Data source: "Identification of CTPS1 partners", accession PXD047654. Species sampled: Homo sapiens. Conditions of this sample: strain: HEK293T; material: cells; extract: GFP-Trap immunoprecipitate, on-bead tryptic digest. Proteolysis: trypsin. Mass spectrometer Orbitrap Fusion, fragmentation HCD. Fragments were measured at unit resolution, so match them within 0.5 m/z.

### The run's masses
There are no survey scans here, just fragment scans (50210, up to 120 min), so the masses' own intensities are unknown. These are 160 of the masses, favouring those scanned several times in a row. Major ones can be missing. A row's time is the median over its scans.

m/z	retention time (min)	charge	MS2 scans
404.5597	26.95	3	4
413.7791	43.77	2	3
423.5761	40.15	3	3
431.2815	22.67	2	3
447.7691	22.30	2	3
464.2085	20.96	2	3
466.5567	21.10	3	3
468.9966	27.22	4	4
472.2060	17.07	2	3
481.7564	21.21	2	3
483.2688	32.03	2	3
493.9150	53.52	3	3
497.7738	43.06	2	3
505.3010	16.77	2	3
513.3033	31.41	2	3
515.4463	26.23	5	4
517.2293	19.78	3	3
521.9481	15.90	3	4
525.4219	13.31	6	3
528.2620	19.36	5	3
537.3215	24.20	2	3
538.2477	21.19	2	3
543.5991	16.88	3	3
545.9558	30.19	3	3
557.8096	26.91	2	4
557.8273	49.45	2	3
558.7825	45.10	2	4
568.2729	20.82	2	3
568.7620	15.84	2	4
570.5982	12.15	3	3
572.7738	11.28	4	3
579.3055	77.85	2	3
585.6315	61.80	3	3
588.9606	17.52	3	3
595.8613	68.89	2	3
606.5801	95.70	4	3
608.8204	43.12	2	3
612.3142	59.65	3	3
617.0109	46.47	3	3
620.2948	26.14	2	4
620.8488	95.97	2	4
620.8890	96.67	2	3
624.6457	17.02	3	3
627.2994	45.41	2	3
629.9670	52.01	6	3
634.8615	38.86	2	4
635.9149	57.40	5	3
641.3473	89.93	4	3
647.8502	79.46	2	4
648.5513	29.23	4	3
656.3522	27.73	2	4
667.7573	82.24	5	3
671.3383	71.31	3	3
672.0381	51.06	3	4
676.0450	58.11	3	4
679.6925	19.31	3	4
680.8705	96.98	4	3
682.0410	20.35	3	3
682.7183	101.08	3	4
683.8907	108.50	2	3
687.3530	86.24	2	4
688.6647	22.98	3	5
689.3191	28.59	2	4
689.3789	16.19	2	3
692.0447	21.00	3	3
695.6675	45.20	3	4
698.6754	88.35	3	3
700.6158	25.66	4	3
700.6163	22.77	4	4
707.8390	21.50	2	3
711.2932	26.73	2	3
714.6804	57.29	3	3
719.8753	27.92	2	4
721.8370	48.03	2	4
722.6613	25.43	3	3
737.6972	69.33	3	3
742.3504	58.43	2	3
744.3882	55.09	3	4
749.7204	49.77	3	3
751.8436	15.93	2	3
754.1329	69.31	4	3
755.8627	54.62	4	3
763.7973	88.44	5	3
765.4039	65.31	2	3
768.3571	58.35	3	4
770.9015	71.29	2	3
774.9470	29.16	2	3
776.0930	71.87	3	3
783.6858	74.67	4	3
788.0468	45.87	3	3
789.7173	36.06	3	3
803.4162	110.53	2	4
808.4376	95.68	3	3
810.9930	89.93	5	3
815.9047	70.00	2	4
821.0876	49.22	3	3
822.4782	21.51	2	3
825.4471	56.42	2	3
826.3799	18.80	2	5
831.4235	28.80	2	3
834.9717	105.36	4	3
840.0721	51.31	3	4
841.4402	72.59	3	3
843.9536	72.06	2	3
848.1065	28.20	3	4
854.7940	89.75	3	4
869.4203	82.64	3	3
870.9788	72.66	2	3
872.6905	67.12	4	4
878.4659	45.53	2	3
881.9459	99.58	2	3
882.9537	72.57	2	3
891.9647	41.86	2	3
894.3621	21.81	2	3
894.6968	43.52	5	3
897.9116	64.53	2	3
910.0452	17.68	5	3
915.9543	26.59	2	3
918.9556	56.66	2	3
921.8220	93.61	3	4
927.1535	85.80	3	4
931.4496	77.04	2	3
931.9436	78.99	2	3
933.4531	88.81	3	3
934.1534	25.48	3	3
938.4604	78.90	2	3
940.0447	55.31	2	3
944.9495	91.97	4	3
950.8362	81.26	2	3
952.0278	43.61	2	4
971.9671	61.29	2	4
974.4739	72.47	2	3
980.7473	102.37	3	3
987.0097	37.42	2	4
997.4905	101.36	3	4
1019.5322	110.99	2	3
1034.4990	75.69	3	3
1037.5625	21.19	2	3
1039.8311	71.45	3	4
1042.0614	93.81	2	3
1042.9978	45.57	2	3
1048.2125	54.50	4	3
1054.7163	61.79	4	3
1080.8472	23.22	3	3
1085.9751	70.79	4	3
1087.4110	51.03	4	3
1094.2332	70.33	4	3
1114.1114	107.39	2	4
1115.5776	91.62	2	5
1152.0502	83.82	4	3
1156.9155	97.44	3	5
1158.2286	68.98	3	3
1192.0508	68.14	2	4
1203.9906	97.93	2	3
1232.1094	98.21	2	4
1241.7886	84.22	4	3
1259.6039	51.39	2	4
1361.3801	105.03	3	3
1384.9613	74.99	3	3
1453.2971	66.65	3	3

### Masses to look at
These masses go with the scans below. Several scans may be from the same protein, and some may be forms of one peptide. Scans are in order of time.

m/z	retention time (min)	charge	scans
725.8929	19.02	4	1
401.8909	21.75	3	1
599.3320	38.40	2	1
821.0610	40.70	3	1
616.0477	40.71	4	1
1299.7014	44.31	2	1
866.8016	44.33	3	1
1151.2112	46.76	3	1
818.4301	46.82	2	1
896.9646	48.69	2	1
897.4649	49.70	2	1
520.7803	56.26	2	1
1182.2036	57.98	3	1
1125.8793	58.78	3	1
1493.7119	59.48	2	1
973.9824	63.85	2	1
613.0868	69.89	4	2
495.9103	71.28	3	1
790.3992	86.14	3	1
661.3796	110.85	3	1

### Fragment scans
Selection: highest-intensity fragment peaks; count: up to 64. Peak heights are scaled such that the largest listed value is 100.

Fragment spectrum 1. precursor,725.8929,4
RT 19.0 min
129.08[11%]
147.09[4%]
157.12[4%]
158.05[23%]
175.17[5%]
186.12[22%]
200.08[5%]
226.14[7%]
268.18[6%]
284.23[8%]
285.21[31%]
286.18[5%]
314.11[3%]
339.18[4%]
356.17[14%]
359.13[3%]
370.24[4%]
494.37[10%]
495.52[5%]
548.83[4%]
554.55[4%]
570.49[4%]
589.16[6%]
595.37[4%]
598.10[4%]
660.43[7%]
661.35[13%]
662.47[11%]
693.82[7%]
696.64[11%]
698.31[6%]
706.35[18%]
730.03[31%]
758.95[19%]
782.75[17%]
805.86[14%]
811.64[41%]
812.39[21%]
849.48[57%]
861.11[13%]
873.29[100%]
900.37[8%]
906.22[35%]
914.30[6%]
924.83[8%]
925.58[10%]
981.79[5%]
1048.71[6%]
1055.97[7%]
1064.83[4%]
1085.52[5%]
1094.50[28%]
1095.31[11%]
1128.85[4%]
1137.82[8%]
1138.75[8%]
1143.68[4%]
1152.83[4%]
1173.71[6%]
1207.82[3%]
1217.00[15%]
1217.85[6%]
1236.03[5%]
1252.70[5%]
Proposed peptide: NAVALSASPQLKEAQSEKEEAPKPLHK, 0.99
From: DNA topoisomerase 2-binding protein 1 (TOPBP1, Q92547)
Peak assignments: 129.08 -> y1-H2O, 147.09 -> y1, 158.05 -> a2, 186.12 -> b2, 268.18 -> b3-NH3, 284.23 -> y2, 285.21 -> b3, 339.18 -> b4-NH3, 356.17 -> b4, 494.37 -> y4, 661.35 -> b19(3+), 730.03 -> y19(3+), 758.95 -> y20(3+), 782.75 -> y21(3+), 811.64 -> y22(3+) or b9, 849.48 -> y23(3+), 861.11 -> y15(2+), 873.29 -> b25(3+) or y24(3+), 906.22 -> y25(3+), 981.79 -> y17(2+), 1048.71 -> y9, 1094.50 -> y19(2+), 1137.82 -> y20(2+), 1207.82 -> y22-H2O(2+), 1217.00 -> y22(2+), 1252.70 -> b24(2+)

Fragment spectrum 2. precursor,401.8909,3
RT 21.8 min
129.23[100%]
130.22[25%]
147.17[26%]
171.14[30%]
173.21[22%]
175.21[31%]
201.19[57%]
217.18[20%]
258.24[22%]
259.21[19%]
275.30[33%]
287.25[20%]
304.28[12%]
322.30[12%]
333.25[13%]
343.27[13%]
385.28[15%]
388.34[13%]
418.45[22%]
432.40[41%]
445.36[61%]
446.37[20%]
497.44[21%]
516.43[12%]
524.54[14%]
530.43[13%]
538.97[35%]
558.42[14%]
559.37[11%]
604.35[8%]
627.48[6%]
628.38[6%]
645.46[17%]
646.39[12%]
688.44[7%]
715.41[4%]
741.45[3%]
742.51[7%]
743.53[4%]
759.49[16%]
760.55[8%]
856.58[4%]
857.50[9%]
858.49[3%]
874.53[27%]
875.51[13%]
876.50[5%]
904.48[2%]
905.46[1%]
Proposed peptide: TDLDNSIGIKK, 0.99
From: ESF1 homolog (ESF1, Q9H501)
Peak assignments: 129.23 -> y1-H2O, 147.17 -> y1, 217.18 -> b2, 258.24 -> y2-NH3, 275.30 -> y2, 388.34 -> y3, 445.36 -> y4, 446.37 -> y4+i, 558.42 -> y5, 627.48 -> y6-H2O, 645.46 -> y6, 759.49 -> y7 or b7, 856.58 -> y8-H2O, 857.50 -> y8-NH3, 858.49 -> y8-NH3+i, 874.53 -> y8, 875.51 -> y8+i

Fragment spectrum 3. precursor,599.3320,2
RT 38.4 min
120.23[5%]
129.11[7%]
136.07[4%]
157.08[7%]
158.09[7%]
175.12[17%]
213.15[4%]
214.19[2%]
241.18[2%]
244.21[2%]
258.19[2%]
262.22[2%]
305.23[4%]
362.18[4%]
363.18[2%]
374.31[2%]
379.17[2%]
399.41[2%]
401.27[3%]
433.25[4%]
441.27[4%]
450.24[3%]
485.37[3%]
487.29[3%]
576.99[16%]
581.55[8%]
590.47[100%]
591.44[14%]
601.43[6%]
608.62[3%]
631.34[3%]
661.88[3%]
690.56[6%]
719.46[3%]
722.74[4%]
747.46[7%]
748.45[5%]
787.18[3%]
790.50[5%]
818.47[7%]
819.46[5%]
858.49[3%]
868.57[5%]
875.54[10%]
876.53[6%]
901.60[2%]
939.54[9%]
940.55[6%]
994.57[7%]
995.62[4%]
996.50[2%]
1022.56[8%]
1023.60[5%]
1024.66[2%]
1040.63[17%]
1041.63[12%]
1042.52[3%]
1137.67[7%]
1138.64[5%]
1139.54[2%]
Proposed peptide: RTASALFAGFR isolated at M+1, 0.99
From: WD repeat-containing protein 36 (WDR36, Q8NI36)
Peak assignments: 120.23 -> imm(F), 129.11 -> a1, 157.08 -> y1-H2O, 175.12 -> y1, 241.18 -> b2-NH3, 258.19 -> b2, 305.23 -> y2-NH3, 362.18 -> y3-NH3, 379.17 -> y3, 433.25 -> y4-NH3, 450.24 -> y4, 487.29 -> b5, 719.46 -> a7, 747.46 -> b7, 790.50 -> a8, 818.47 -> b8, 819.46 -> b8+i, 858.49 -> b9-NH3, 868.57 -> y8, 875.54 -> b9, 876.53 -> b9+i, 939.54 -> y9, 940.55 -> y9+i, 994.57 -> a10, 1040.63 -> y10, 1041.63 -> y10+i

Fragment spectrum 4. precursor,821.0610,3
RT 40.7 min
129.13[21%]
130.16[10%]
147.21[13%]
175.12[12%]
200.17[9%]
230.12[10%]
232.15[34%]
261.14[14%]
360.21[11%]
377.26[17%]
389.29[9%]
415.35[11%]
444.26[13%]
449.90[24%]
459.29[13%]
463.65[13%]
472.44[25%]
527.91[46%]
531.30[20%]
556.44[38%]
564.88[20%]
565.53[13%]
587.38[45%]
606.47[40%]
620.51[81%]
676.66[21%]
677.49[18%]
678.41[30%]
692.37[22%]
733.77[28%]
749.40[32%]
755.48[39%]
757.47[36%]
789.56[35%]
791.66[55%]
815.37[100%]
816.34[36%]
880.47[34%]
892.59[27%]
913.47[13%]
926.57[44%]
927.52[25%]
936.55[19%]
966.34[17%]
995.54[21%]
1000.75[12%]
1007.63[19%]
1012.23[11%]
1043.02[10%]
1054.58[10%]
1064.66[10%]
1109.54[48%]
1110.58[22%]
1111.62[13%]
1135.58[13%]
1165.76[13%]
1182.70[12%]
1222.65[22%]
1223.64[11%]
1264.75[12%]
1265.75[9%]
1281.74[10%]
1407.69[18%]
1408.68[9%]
Proposed peptide: IVREFSGHQGQINDMAFSPDGR, 0.99
From: WD repeat-containing protein 36 (WDR36, Q8NI36)
Peak assignments: 175.12 -> y1, 232.15 -> y2, 444.26 -> y4, 527.91 -> b9(2+), 531.30 -> y5, 556.44 -> b10(2+), 606.47 -> y17(3+), 620.51 -> b11(2+), 678.41 -> y6, 749.40 -> y7, 789.56 -> b7, 791.66 -> b14(2+), 815.37 -> prec-H2O(3+), 880.47 -> y8, 892.59 -> b16(2+), 926.57 -> b8, 927.52 -> b8+i, 966.34 -> b17(2+), 995.54 -> y9, 1000.75 -> b18-H2O(2+), 1054.58 -> b9, 1109.54 -> y10, 1110.58 -> y10+i, 1165.76 -> y21-H2O(2+), 1222.65 -> y11, 1223.64 -> y11+i, 1407.69 -> y13, 1408.68 -> y13+i

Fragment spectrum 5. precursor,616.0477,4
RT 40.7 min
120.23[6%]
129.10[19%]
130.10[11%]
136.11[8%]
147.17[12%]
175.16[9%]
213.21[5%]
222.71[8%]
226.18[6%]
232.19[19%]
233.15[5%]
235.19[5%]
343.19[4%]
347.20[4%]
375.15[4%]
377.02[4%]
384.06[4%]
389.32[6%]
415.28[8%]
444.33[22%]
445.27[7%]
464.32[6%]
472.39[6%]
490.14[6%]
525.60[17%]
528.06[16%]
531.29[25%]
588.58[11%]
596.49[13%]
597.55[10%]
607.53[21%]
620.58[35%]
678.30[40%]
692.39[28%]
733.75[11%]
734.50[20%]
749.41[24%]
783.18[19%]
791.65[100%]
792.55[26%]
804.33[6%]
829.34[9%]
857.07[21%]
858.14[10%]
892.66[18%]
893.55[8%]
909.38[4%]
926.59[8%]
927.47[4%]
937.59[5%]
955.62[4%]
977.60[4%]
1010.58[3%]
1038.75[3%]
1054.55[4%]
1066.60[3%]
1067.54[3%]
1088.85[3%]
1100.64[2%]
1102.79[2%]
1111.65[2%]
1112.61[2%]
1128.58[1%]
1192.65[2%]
Same neutral mass as scan 4, in a different charge state and at about the same time. Shared peaks include scan 4's b14(2+), b16(2+), y1, y2, y4, y5, y6 and y7.
Proposed peptide: IVREFSGHQGQINDMAFSPDGR, 0.99
From: WD repeat-containing protein 36 (WDR36, Q8NI36)
Peak assignments: 120.23 -> imm(F), 175.16 -> y1, 213.21 -> b2, 222.71 -> y4(2+), 232.19 -> y2, 347.20 -> y3, 375.15 -> y7(2+), 444.33 -> y4, 445.27 -> y4+i, 528.06 -> b9(2+) or b14(3+), 531.29 -> y5, 620.58 -> b11(2+), 678.30 -> y6, 733.75 -> b13(2+), 749.41 -> y7, 791.65 -> b14(2+), 857.07 -> b15(2+), 892.66 -> b16(2+), 926.59 -> b8, 927.47 -> b8+i, 1054.55 -> b9, 1111.65 -> b10

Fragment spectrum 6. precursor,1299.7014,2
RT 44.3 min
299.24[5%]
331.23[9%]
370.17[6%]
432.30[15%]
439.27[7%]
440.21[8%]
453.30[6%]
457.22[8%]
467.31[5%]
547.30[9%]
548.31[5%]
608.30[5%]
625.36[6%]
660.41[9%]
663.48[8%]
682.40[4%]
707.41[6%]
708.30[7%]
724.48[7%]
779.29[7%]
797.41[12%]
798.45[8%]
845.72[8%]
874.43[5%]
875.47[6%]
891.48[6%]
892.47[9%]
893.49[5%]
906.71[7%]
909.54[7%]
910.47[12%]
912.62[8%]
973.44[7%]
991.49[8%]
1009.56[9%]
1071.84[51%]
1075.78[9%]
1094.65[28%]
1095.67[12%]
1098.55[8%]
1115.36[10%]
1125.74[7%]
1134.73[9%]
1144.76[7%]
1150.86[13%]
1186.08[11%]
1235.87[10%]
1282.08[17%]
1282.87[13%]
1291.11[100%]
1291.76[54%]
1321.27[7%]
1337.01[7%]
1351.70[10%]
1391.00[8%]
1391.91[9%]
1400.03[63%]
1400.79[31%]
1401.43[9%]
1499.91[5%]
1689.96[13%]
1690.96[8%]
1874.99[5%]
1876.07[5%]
Proposed peptide: QVAASPAVGQPLQKEPSLHLDTPSK, 0.99
From: DNA topoisomerase 2-binding protein 1 (TOPBP1, Q92547)
Peak assignments: 299.24 -> b3, 331.23 -> y3, 370.17 -> b4, 432.30 -> y4, 439.27 -> b5-H2O, 440.21 -> b5-NH3, 457.22 -> b5, 547.30 -> y5, 608.30 -> b7-NH3, 625.36 -> b7, 660.41 -> y6, 707.41 -> b8-NH3, 724.48 -> b8, 797.41 -> y7, 798.45 -> y7+i, 845.72 -> y15(2+), 891.48 -> b10-H2O, 892.47 -> b10-NH3 or y8-H2O, 909.54 -> b10, 910.47 -> y8, 1071.84 -> y20(2+), 1094.65 -> y10, 1095.67 -> y10+i, 1115.36 -> y21(2+), 1134.73 -> b22(2+), 1150.86 -> y22(2+), 1186.08 -> y23(2+), 1235.87 -> y24(2+), 1291.11 -> prec-H2O(2+), 1351.70 -> y12, 1689.96 -> y15, 1690.96 -> y15+i, 1874.99 -> y17, 1876.07 -> y17+i

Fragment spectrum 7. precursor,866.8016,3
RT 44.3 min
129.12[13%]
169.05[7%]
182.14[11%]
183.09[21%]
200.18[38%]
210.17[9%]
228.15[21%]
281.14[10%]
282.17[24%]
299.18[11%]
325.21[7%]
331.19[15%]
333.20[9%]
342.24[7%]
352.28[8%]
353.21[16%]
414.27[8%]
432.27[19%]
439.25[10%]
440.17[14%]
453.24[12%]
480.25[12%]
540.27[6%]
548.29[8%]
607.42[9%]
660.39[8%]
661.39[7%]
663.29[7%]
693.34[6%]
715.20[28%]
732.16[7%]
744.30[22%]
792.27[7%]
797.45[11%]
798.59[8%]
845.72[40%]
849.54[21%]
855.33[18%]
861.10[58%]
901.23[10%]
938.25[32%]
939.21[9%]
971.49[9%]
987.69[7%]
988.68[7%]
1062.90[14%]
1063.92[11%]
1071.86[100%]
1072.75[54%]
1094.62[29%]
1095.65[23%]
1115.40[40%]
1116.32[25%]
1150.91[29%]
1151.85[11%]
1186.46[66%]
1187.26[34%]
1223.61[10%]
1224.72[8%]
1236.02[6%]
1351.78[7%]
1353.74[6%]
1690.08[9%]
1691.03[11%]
Same neutral mass as scan 6, at another charge and at about the same time. The peaks in common include scan 6's y12, y15, y15(2+), y20(2+), y21(2+), y22(2+), y23(2+) and y24(2+).
Proposed peptide: QVAASPAVGQPLQKEPSLHLDTPSK, 0.99
From: DNA topoisomerase 2-binding protein 1 (TOPBP1, Q92547)
Peak assignments: 129.12 -> y1-H2O, 200.18 -> a2, 210.17 -> b2-H2O, 228.15 -> b2, 281.14 -> b3-H2O, 282.17 -> b3-NH3, 299.18 -> b3, 331.19 -> y3, 342.24 -> a4, 352.28 -> b4-H2O, 353.21 -> b4-NH3, 414.27 -> y4-H2O, 432.27 -> y4, 439.25 -> b5-H2O, 440.17 -> b5-NH3, 548.29 -> y10(2+), 607.42 -> b7-H2O, 660.39 -> y6, 797.45 -> y7, 845.72 -> y15(2+), 861.10 -> prec-H2O(3+), 938.25 -> y17(2+), 987.69 -> y18(2+), 1071.86 -> y20(2+), 1094.62 -> y10, 1095.65 -> y10+i, 1115.40 -> y21(2+), 1150.91 -> y22(2+), 1186.46 -> y23(2+), 1223.61 -> y11, 1224.72 -> y11+i, 1236.02 -> y24(2+), 1351.78 -> y12, 1690.08 -> y15, 1691.03 -> y15+i

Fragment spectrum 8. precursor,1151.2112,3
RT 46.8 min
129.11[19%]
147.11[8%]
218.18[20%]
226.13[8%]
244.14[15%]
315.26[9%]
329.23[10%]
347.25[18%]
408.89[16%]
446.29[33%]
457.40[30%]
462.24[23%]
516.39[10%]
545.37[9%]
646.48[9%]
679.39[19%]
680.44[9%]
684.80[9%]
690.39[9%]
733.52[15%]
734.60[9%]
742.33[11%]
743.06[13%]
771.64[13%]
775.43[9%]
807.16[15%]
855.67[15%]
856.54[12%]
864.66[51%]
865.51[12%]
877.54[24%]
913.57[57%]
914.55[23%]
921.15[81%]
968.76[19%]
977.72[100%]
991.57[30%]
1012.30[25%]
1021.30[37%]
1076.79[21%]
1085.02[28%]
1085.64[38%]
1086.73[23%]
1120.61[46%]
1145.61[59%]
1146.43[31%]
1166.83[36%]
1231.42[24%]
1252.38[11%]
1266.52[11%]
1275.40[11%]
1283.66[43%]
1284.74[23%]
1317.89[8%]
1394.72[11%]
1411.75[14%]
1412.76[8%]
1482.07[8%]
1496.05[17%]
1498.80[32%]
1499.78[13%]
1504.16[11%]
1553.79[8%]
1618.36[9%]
Proposed peptide: KDFAPSEKHEQADEDLLSQYENGSSTVVEAK, 0.99
From: DNA topoisomerase 2-binding protein 1 (TOPBP1, Q92547)
Peak assignments: 129.11 -> y1-H2O, 147.11 -> y1, 218.18 -> y2, 226.13 -> b2-H2O, 244.14 -> b2, 329.23 -> y3-H2O, 347.25 -> y3, 446.29 -> y4, 462.24 -> b4, 545.37 -> y5, 646.48 -> y6, 684.80 -> b12(2+), 733.52 -> y7, 734.60 -> y7+i, 742.33 -> b13(2+), 775.43 -> b7, 807.16 -> b14(2+), 855.67 -> b15-H2O(2+), 864.66 -> b15(2+), 877.54 -> y9, 921.15 -> b16(2+), 977.72 -> b17(2+), 991.57 -> y10, 1021.30 -> b18(2+) or y28(3+), 1085.02 -> b19(2+), 1120.61 -> y11, 1145.61 -> prec-H2O(3+), 1166.83 -> b20(2+), 1231.42 -> b21(2+), 1275.40 -> y23(2+), 1283.66 -> y12, 1284.74 -> y12+i, 1411.75 -> y13, 1412.76 -> y13+i, 1496.05 -> y27(2+), 1498.80 -> y14, 1499.78 -> y14+i, 1504.16 -> b27(2+)

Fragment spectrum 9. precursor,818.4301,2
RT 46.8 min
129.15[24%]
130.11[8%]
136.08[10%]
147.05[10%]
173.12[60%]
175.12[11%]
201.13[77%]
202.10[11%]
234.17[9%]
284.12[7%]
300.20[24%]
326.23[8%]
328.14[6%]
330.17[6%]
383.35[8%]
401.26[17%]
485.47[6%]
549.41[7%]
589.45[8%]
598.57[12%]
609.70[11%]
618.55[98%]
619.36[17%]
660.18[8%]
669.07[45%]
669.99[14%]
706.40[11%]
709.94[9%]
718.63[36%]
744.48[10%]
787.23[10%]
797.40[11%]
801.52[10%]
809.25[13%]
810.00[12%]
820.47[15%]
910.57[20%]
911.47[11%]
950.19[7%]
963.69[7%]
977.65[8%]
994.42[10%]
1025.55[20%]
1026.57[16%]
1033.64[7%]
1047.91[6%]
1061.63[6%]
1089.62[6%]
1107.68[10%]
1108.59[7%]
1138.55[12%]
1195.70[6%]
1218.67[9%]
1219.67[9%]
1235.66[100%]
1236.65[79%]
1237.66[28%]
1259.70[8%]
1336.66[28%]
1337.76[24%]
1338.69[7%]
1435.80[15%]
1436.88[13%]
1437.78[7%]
Proposed peptide: TVVTPLDMNRFQSK, 0.99
From: DNA topoisomerase 2-binding protein 1 (TOPBP1, Q92547)
Peak assignments: 129.15 -> y1-H2O, 147.05 -> y1, 173.12 -> a2, 201.13 -> b2, 234.17 -> y2, 300.20 -> b3, 383.35 -> b4-H2O, 401.26 -> b4, 618.55 -> y10(2+), 669.07 -> y11(2+), 718.63 -> y12(2+), 809.25 -> prec-H2O(2+), 910.57 -> y7, 911.47 -> y7+i, 1025.55 -> y8, 1026.57 -> y8+i, 1138.55 -> y9, 1218.67 -> y10-NH3, 1235.66 -> y10, 1236.65 -> y10+i, 1336.66 -> y11, 1337.76 -> y11+i, 1435.80 -> y12, 1436.88 -> y12+i

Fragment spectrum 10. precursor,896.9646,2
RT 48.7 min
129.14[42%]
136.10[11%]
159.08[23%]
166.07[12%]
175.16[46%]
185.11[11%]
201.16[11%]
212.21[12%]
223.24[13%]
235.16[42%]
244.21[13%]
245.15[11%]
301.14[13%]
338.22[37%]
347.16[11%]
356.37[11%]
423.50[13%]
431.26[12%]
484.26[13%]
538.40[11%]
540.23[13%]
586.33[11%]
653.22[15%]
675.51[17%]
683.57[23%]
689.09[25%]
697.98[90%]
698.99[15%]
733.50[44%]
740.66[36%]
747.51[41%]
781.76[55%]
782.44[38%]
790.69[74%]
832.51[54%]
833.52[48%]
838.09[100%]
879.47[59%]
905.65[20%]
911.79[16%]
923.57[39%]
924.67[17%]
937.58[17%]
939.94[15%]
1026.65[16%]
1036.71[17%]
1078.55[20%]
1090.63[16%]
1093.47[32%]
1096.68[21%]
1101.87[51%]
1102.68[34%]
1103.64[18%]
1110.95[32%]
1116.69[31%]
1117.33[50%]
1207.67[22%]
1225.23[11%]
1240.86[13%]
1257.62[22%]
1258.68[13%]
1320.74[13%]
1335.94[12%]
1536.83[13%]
Proposed peptide: KQSELNGIAASLGADYR, 0.99
From: DNA topoisomerase 2-binding protein 1 (TOPBP1, Q92547)
Peak assignments: 136.10 -> imm(Y), 175.16 -> y1, 338.22 -> y2, 586.33 -> b5, 923.57 -> y9, 924.67 -> y9+i, 1036.71 -> y10, 1093.47 -> y11, 1207.67 -> y12, 1320.74 -> y13, 1536.83 -> y15

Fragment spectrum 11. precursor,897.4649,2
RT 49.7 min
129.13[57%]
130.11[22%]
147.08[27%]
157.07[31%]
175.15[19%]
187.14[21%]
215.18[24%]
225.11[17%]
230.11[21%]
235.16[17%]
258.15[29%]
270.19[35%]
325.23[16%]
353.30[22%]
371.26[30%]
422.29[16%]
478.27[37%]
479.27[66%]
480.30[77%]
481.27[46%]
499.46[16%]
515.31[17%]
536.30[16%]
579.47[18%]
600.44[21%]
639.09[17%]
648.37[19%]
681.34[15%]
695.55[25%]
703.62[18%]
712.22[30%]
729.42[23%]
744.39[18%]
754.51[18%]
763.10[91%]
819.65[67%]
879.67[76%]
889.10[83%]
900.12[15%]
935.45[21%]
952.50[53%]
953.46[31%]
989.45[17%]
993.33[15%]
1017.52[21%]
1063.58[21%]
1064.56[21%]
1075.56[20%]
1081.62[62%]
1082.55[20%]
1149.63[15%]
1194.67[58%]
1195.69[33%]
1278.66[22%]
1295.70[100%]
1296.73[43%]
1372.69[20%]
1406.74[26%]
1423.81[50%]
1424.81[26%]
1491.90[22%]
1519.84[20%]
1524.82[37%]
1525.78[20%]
Proposed peptide: GVLTQTLEMRENFQK, 0.99
From: DNA topoisomerase 2-binding protein 1 (TOPBP1, Q92547)
Peak assignments: 129.13 -> a2, 147.08 -> y1, 157.07 -> b2, 258.15 -> y2-NH3, 270.19 -> b3, 353.30 -> b4-H2O, 371.26 -> b4, 422.29 -> y3, 499.46 -> b5, 536.30 -> y4, 600.44 -> b6, 648.37 -> y5-NH3 or y10(2+), 763.10 -> y12(2+), 819.65 -> y13(2+), 935.45 -> y7-NH3, 952.50 -> y7, 953.46 -> y7+i, 1063.58 -> y8-H2O, 1064.56 -> y8-NH3, 1081.62 -> y8, 1082.55 -> y8+i, 1194.67 -> y9, 1195.69 -> y9+i, 1278.66 -> y10-NH3, 1295.70 -> y10, 1296.73 -> y10+i, 1372.69 -> b12, 1406.74 -> y11-NH3, 1423.81 -> y11, 1424.81 -> y11+i, 1519.84 -> b13, 1524.82 -> y12, 1525.78 -> y12+i

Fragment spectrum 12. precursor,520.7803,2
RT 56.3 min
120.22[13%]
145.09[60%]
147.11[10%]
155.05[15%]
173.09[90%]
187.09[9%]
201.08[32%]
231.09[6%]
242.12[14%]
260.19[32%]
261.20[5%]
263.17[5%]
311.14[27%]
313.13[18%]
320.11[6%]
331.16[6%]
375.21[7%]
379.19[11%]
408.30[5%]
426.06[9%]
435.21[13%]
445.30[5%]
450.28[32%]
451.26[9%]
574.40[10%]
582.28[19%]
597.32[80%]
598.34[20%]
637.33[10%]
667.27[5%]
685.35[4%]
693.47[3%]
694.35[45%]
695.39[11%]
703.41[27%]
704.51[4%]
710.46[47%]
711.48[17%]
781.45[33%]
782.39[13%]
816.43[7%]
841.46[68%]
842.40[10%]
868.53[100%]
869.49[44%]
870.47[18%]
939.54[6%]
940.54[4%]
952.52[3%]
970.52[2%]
Proposed peptide: TASALFAGFR, 0.99
From: WD repeat-containing protein 36 (WDR36, Q8NI36)
Peak assignments: 120.22 -> imm(F), 145.09 -> a2, 155.05 -> b2-H2O, 173.09 -> b2, 242.12 -> b3-H2O, 260.19 -> b3, 313.13 -> b4-H2O, 331.16 -> b4, 379.19 -> y3, 435.21 -> y8(2+), 450.28 -> y4, 451.26 -> y4+i, 597.32 -> y5, 598.34 -> y5+i, 693.47 -> y6-NH3, 710.46 -> y6, 711.48 -> y6+i, 781.45 -> y7, 782.39 -> y7+i, 868.53 -> y8, 869.49 -> y8+i, 939.54 -> y9, 940.54 -> y9+i

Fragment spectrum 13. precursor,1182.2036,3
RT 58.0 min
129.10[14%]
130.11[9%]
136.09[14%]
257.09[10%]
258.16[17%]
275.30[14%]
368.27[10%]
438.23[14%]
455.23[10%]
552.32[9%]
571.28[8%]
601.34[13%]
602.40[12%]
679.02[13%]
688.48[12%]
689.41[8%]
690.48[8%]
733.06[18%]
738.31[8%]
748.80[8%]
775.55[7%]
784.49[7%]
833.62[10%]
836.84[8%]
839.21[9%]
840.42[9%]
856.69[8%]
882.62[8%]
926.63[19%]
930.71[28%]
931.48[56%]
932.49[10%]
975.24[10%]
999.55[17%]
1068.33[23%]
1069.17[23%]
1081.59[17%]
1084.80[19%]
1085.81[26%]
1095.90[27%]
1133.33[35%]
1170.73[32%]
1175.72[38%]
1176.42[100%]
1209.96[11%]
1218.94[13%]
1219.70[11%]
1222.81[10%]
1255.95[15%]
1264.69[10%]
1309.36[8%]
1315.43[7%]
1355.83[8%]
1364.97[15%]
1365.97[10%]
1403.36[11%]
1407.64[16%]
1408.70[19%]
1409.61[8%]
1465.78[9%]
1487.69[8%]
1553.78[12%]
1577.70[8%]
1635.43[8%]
Proposed peptide: FAAEEARESDWDGIIACHQGKLSCSTWNYQK isolated at M+1, 0.85; else none of these, 0.15
From: WD repeat-containing protein 36 (WDR36, Q8NI36)
Peak assignments: 129.10 -> y1-H2O, 136.09 -> imm(Y), 258.16 -> y2-NH3, 275.30 -> y2, 438.23 -> y3, 552.32 -> y4, 601.34 -> b6-H2O, 733.06 -> b13(2+), 738.31 -> y5, 775.55 -> b7, 839.21 -> b23(3+) or y6, 926.63 -> y7, 975.24 -> y17-H2O(2+), 999.55 -> y26(3+), 1069.17 -> y19(2+), 1085.81 -> y28(3+) or b20-NH3(2+), 1133.33 -> b30(3+) or y30(3+), 1175.72 -> prec-H2O(3+), 1264.69 -> a11, 1407.64 -> b12, 1487.69 -> b27-H2O(2+), 1553.78 -> b28(2+), 1577.70 -> b14, 1635.43 -> b29(2+)

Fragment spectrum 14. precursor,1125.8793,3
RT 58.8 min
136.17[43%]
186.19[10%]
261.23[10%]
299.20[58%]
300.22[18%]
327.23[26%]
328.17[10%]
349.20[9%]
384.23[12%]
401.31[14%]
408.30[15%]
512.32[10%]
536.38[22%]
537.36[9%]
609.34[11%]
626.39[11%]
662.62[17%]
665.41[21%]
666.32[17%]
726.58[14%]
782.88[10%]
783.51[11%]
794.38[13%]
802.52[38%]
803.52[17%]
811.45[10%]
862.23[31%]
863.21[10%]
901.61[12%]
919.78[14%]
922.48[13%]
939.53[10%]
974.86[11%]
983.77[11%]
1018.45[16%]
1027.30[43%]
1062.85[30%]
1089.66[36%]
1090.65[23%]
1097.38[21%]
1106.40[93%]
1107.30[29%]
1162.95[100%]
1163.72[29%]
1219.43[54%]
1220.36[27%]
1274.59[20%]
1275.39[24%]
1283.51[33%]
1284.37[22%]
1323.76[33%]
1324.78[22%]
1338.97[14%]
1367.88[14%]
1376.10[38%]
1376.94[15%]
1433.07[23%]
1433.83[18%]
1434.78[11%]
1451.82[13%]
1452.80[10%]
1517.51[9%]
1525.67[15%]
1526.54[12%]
Proposed peptide: YYGQNGQQILSASQDGTLQSFSTVHEKFNK, 0.99
From: WD repeat-containing protein 36 (WDR36, Q8NI36)
Peak assignments: 136.17 -> imm(Y), 261.23 -> y2, 299.20 -> a2, 327.23 -> b2, 384.23 -> b3, 408.30 -> y3, 512.32 -> b4, 536.38 -> y4, 537.36 -> y4+i, 609.34 -> b5-NH3, 626.39 -> b5, 662.62 -> y11(2+) or b12(2+), 665.41 -> y5, 726.58 -> y12(2+), 794.38 -> b7-NH3, 802.52 -> y6, 803.52 -> y6+i, 811.45 -> b7, 862.23 -> y15(2+), 901.61 -> y7, 919.78 -> y16(2+), 922.48 -> b8-NH3, 939.53 -> b8, 983.77 -> y17(2+), 1027.30 -> y18(2+) or b19(2+), 1062.85 -> y19(2+), 1089.66 -> y9, 1090.65 -> y9+i, 1106.40 -> y20(2+), 1162.95 -> y21(2+), 1219.43 -> y22(2+), 1283.51 -> y23(2+), 1323.76 -> y11 or b12, 1376.10 -> y25(2+), 1433.07 -> y26(2+), 1451.82 -> y12, 1452.80 -> y12+i, 1525.67 -> y28(2+)

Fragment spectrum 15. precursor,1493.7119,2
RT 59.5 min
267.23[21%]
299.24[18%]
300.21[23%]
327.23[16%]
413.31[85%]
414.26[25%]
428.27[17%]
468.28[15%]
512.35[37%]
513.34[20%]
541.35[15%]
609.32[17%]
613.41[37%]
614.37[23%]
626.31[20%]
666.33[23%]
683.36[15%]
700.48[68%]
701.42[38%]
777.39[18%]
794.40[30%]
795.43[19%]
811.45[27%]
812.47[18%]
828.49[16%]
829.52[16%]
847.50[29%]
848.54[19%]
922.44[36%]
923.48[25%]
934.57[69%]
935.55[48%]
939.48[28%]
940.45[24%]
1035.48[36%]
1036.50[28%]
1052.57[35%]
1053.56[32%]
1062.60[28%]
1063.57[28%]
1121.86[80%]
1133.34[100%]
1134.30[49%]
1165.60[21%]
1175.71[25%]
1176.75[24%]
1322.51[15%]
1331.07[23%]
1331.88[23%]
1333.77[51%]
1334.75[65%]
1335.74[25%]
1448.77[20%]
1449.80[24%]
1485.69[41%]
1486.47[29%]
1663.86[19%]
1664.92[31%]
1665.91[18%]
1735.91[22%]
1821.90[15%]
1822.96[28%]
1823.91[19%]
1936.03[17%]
Relative to scan 14, this peptide measures about 389.21 Da lighter. Shared peaks include scan 14's b2, b5, b7 and b8. Shifted by that mass, divided by the ion's charge: that scan's y6 to 413.31 (y3 here), y7 to 512.35 (y4 here), y9 to 700.48 (y6 here), y12 to 1062.60 (y9 here), y28(2+) to 1331.07 (y25(2+) here).
Proposed peptide: YYGQNGQQILSASQDGTLQSFSTVHEK, 0.99
From: WD repeat-containing protein 36 (WDR36, Q8NI36)
Peak assignments: 299.24 -> a2, 327.23 -> b2, 413.31 -> y3, 414.26 -> y3+i, 512.35 -> y4, 609.32 -> b5-NH3, 613.41 -> y5, 626.31 -> b5, 666.33 -> b6-NH3, 683.36 -> b6, 700.48 -> y6, 701.42 -> y6+i, 794.40 -> b7-NH3, 795.43 -> b7-NH3+i, 811.45 -> b7, 812.47 -> b7+i, 847.50 -> y7, 848.54 -> y7+i, 922.44 -> b8-NH3, 923.48 -> b8-NH3+i, 934.57 -> y8, 935.55 -> y8+i, 939.48 -> b8, 1035.48 -> b9-NH3, 1036.50 -> b9-NH3+i, 1052.57 -> b9, 1062.60 -> y9, 1165.60 -> b10, 1175.71 -> y10, 1331.07 -> y25(2+), 1333.77 -> y12, 1448.77 -> y13, 1485.69 -> prec-NH3(2+), 1663.86 -> y15, 1821.90 -> y17

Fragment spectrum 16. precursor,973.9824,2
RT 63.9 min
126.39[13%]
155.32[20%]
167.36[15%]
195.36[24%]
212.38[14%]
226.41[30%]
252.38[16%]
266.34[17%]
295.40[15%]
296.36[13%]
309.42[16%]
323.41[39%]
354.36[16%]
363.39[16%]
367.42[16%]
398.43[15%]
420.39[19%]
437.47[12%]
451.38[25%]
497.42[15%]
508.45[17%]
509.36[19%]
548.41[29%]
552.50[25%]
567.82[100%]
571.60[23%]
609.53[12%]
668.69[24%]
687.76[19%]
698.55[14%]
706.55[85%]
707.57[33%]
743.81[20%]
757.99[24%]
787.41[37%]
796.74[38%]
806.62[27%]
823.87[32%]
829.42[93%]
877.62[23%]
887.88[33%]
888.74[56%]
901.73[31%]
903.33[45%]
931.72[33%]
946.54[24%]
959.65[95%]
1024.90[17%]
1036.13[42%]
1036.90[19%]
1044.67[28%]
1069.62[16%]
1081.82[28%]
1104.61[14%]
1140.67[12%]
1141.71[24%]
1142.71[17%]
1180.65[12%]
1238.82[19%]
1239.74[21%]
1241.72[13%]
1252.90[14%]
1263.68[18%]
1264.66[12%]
Proposed peptide: none found

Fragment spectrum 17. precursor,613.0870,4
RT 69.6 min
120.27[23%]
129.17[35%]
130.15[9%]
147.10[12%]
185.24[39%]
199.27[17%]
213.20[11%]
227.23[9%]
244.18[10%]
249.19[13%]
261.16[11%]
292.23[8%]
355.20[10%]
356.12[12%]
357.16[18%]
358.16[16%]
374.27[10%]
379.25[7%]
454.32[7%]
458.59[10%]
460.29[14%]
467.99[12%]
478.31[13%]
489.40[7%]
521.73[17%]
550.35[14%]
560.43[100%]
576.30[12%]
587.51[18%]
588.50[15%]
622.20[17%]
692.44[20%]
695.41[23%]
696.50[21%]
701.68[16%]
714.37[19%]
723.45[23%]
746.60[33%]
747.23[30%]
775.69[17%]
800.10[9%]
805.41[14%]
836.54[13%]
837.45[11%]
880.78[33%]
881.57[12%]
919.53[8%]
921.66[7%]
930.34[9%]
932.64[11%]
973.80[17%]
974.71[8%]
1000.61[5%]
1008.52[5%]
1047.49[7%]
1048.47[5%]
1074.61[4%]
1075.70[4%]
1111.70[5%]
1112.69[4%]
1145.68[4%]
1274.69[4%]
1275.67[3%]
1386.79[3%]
Proposed peptide: VLPGHSVPLFKEATHLFSDLNK, 0.99
From: DNA topoisomerase 2-binding protein 1 (TOPBP1, Q92547)
Peak assignments: 120.27 -> imm(F), 129.17 -> y1-H2O, 147.10 -> y1, 185.24 -> a2, 213.20 -> b2, 261.16 -> y2, 292.23 -> b3-H2O, 357.16 -> y3-NH3, 374.27 -> y3, 489.40 -> y4, 576.30 -> y5, 587.51 -> y15(3+), 695.41 -> y18(3+), 701.68 -> y12(2+), 714.37 -> y19(3+), 723.45 -> y6, 746.60 -> y20(3+), 775.69 -> y13(2+), 836.54 -> y7, 880.78 -> y15(2+), 930.34 -> y16(2+), 973.80 -> y17(2+), 1047.49 -> b10, 1048.47 -> b10+i, 1074.61 -> y9, 1145.68 -> y10, 1274.69 -> y11, 1275.67 -> y11+i

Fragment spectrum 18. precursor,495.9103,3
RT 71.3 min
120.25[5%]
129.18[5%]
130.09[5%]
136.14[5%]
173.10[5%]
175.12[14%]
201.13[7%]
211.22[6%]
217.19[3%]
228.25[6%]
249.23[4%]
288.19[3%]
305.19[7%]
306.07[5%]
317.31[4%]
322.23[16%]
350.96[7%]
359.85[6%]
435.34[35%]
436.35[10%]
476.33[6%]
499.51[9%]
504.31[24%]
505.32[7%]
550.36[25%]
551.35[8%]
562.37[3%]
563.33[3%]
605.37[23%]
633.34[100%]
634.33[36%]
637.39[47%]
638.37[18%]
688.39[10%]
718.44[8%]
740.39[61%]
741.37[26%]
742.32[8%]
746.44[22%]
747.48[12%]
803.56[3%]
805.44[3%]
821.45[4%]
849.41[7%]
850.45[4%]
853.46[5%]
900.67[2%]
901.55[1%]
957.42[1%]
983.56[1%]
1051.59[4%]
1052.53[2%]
Proposed peptide: ARFEELCSDLFR, 0.99
From: Heat shock 70 kDa protein 1A (HSPA1A, P0DMV8) (or a close relative)
Peak assignments: 120.25 -> imm(F), 175.12 -> y1, 211.22 -> b2-NH3, 228.25 -> b2, 305.19 -> y2-NH3, 317.31 -> b5(2+), 322.23 -> y2, 435.34 -> y3, 436.35 -> y3+i, 476.33 -> a4, 504.31 -> b4, 505.32 -> b4+i, 550.36 -> y4, 551.35 -> y4+i, 605.37 -> a5, 633.34 -> b5, 634.33 -> b5+i, 637.39 -> y5, 638.37 -> y5+i, 718.44 -> a6, 740.39 -> y6, 741.37 -> y6+i, 746.44 -> b6, 747.48 -> b6+i, 849.41 -> b7, 850.45 -> b7+i, 853.46 -> y7, 1051.59 -> b9, 1052.53 -> b9+i

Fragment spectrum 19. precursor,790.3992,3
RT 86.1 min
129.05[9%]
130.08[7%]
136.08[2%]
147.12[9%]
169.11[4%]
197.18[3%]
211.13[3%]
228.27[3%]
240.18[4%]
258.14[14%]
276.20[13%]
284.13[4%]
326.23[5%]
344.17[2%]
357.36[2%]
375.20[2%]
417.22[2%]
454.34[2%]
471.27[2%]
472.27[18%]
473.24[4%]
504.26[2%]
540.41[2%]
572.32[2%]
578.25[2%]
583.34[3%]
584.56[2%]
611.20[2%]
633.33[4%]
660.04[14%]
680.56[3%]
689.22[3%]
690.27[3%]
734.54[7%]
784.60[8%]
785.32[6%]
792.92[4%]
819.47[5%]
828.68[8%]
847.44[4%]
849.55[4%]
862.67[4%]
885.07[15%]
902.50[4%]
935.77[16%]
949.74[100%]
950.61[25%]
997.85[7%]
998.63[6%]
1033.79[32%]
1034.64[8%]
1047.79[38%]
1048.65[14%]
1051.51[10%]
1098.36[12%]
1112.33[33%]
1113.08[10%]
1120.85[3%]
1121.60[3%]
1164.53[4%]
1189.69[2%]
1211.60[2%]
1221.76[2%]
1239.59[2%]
Compared with scan 18, the neutral mass is about 883.47 Da heavier. The peaks in common include that scan's b2, b4, b5, b7 and b9.
Proposed peptide: ARFEELCSDLFRSTLEPVEK, 0.99
From: Heat shock 70 kDa protein 1A (HSPA1A, P0DMV8) (or a close relative)
Peak assignments: 129.05 -> y1-H2O, 147.12 -> y1, 211.13 -> b2-NH3, 228.27 -> b2, 258.14 -> y2-H2O, 276.20 -> y2, 454.34 -> y4-H2O, 472.27 -> y4, 473.24 -> y4+i, 504.26 -> b4, 633.33 -> b5, 660.04 -> y11(2+), 734.54 -> b12(2+), 784.60 -> prec-H2O(3+), 828.68 -> b14(2+), 849.55 -> b7, 885.07 -> b15(2+), 902.50 -> y8, 949.74 -> b16(2+), 1047.79 -> b18(2+), 1051.51 -> b9, 1112.33 -> b19(2+), 1164.53 -> b10

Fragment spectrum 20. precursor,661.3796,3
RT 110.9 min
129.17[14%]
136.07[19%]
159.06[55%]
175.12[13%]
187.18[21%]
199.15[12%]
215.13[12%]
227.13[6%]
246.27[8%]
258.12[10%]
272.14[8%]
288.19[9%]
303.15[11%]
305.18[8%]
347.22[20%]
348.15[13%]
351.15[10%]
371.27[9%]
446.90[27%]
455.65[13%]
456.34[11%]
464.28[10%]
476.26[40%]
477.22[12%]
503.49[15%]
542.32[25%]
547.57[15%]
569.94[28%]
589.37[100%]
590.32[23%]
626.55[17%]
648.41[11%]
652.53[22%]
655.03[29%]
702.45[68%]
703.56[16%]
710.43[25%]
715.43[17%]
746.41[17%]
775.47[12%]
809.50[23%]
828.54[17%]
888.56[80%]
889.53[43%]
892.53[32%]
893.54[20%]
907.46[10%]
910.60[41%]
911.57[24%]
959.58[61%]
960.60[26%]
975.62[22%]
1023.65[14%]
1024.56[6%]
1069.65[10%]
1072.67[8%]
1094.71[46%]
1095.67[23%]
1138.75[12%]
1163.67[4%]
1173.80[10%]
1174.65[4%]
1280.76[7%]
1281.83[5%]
Proposed peptide: KWNLPAVTIAWLLETAR, 0.99
From: DNA topoisomerase 2-binding protein 1 (TOPBP1, Q92547)
Peak assignments: 159.06 -> imm(W), 175.12 -> y1, 215.13 -> b3(2+), 246.27 -> y2, 347.22 -> y3, 446.90 -> b8-H2O(2+), 455.65 -> b8(2+), 476.26 -> y4, 477.22 -> y4+i, 503.49 -> b9-H2O(2+), 542.32 -> b4, 589.37 -> y5, 590.32 -> y5+i, 702.45 -> y6, 703.56 -> y6+i, 710.43 -> b6, 809.50 -> b7, 888.56 -> y7, 889.53 -> y7+i, 892.53 -> b8-H2O, 893.54 -> b8-H2O+i, 910.60 -> b8, 911.57 -> b8+i, 959.58 -> y8, 960.60 -> y8+i, 1023.65 -> b9, 1024.56 -> b9+i, 1072.67 -> y9, 1094.71 -> b10, 1095.67 -> b10+i, 1173.80 -> y10, 1174.65 -> y10+i, 1280.76 -> b11, 1281.83 -> b11+i

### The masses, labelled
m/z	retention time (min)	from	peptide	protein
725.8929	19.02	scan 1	NAVALSASPQLKEAQSEKEEAPKPLHK	TOPBP1
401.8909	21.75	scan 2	TDLDNSIGIKK	ESF1
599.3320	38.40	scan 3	RTASALFAGFR isolated at M+1	WDR36
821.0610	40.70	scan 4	IVREFSGHQGQINDMAFSPDGR	WDR36
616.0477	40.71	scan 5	IVREFSGHQGQINDMAFSPDGR	WDR36
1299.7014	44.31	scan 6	QVAASPAVGQPLQKEPSLHLDTPSK	TOPBP1
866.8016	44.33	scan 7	QVAASPAVGQPLQKEPSLHLDTPSK	TOPBP1
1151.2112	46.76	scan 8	KDFAPSEKHEQADEDLLSQYENGSSTVVEAK	TOPBP1
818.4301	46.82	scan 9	TVVTPLDMNRFQSK	TOPBP1
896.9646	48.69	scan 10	KQSELNGIAASLGADYR	TOPBP1
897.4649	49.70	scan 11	GVLTQTLEMRENFQK	TOPBP1
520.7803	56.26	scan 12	TASALFAGFR	WDR36
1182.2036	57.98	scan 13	FAAEEARESDWDGIIACHQGKLSCSTWNYQK isolated at M+1	WDR36
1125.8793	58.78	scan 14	YYGQNGQQILSASQDGTLQSFSTVHEKFNK	WDR36
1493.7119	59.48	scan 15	YYGQNGQQILSASQDGTLQSFSTVHEK	WDR36
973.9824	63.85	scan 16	unknown	-
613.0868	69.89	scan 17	VLPGHSVPLFKEATHLFSDLNK	TOPBP1
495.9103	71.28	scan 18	ARFEELCSDLFR	HSPA1A (or a close relative)
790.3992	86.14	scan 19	ARFEELCSDLFRSTLEPVEK	HSPA1A (or a close relative)
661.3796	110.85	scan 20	KWNLPAVTIAWLLETAR	TOPBP1

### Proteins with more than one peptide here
- Scans 1, 6, 7, 8, 9, 10, 11, 17 and 20: 8 peptides of DNA topoisomerase 2-binding protein 1 (TOPBP1, Q92547). These scans cover residues 475-505, 710-726, 776-789, 801-825, 881-907, 919-935, 1059-1073 and 1422-1443 of its 1522 residues.
- Scans 3, 4, 5, 12, 13, 14 and 15: 6 peptides of WD repeat-containing protein 36 (WDR36, Q8NI36). These scans cover residues 8-18, 331-360, 391-421 and 558-579 of its 895 residues.
- Scans 18 and 19: 2 peptides of Heat shock 70 kDa protein 1A (HSPA1A, P0DMV8). These scans cover residues 300-319 of its 641 residues. Each could also come from a close relative.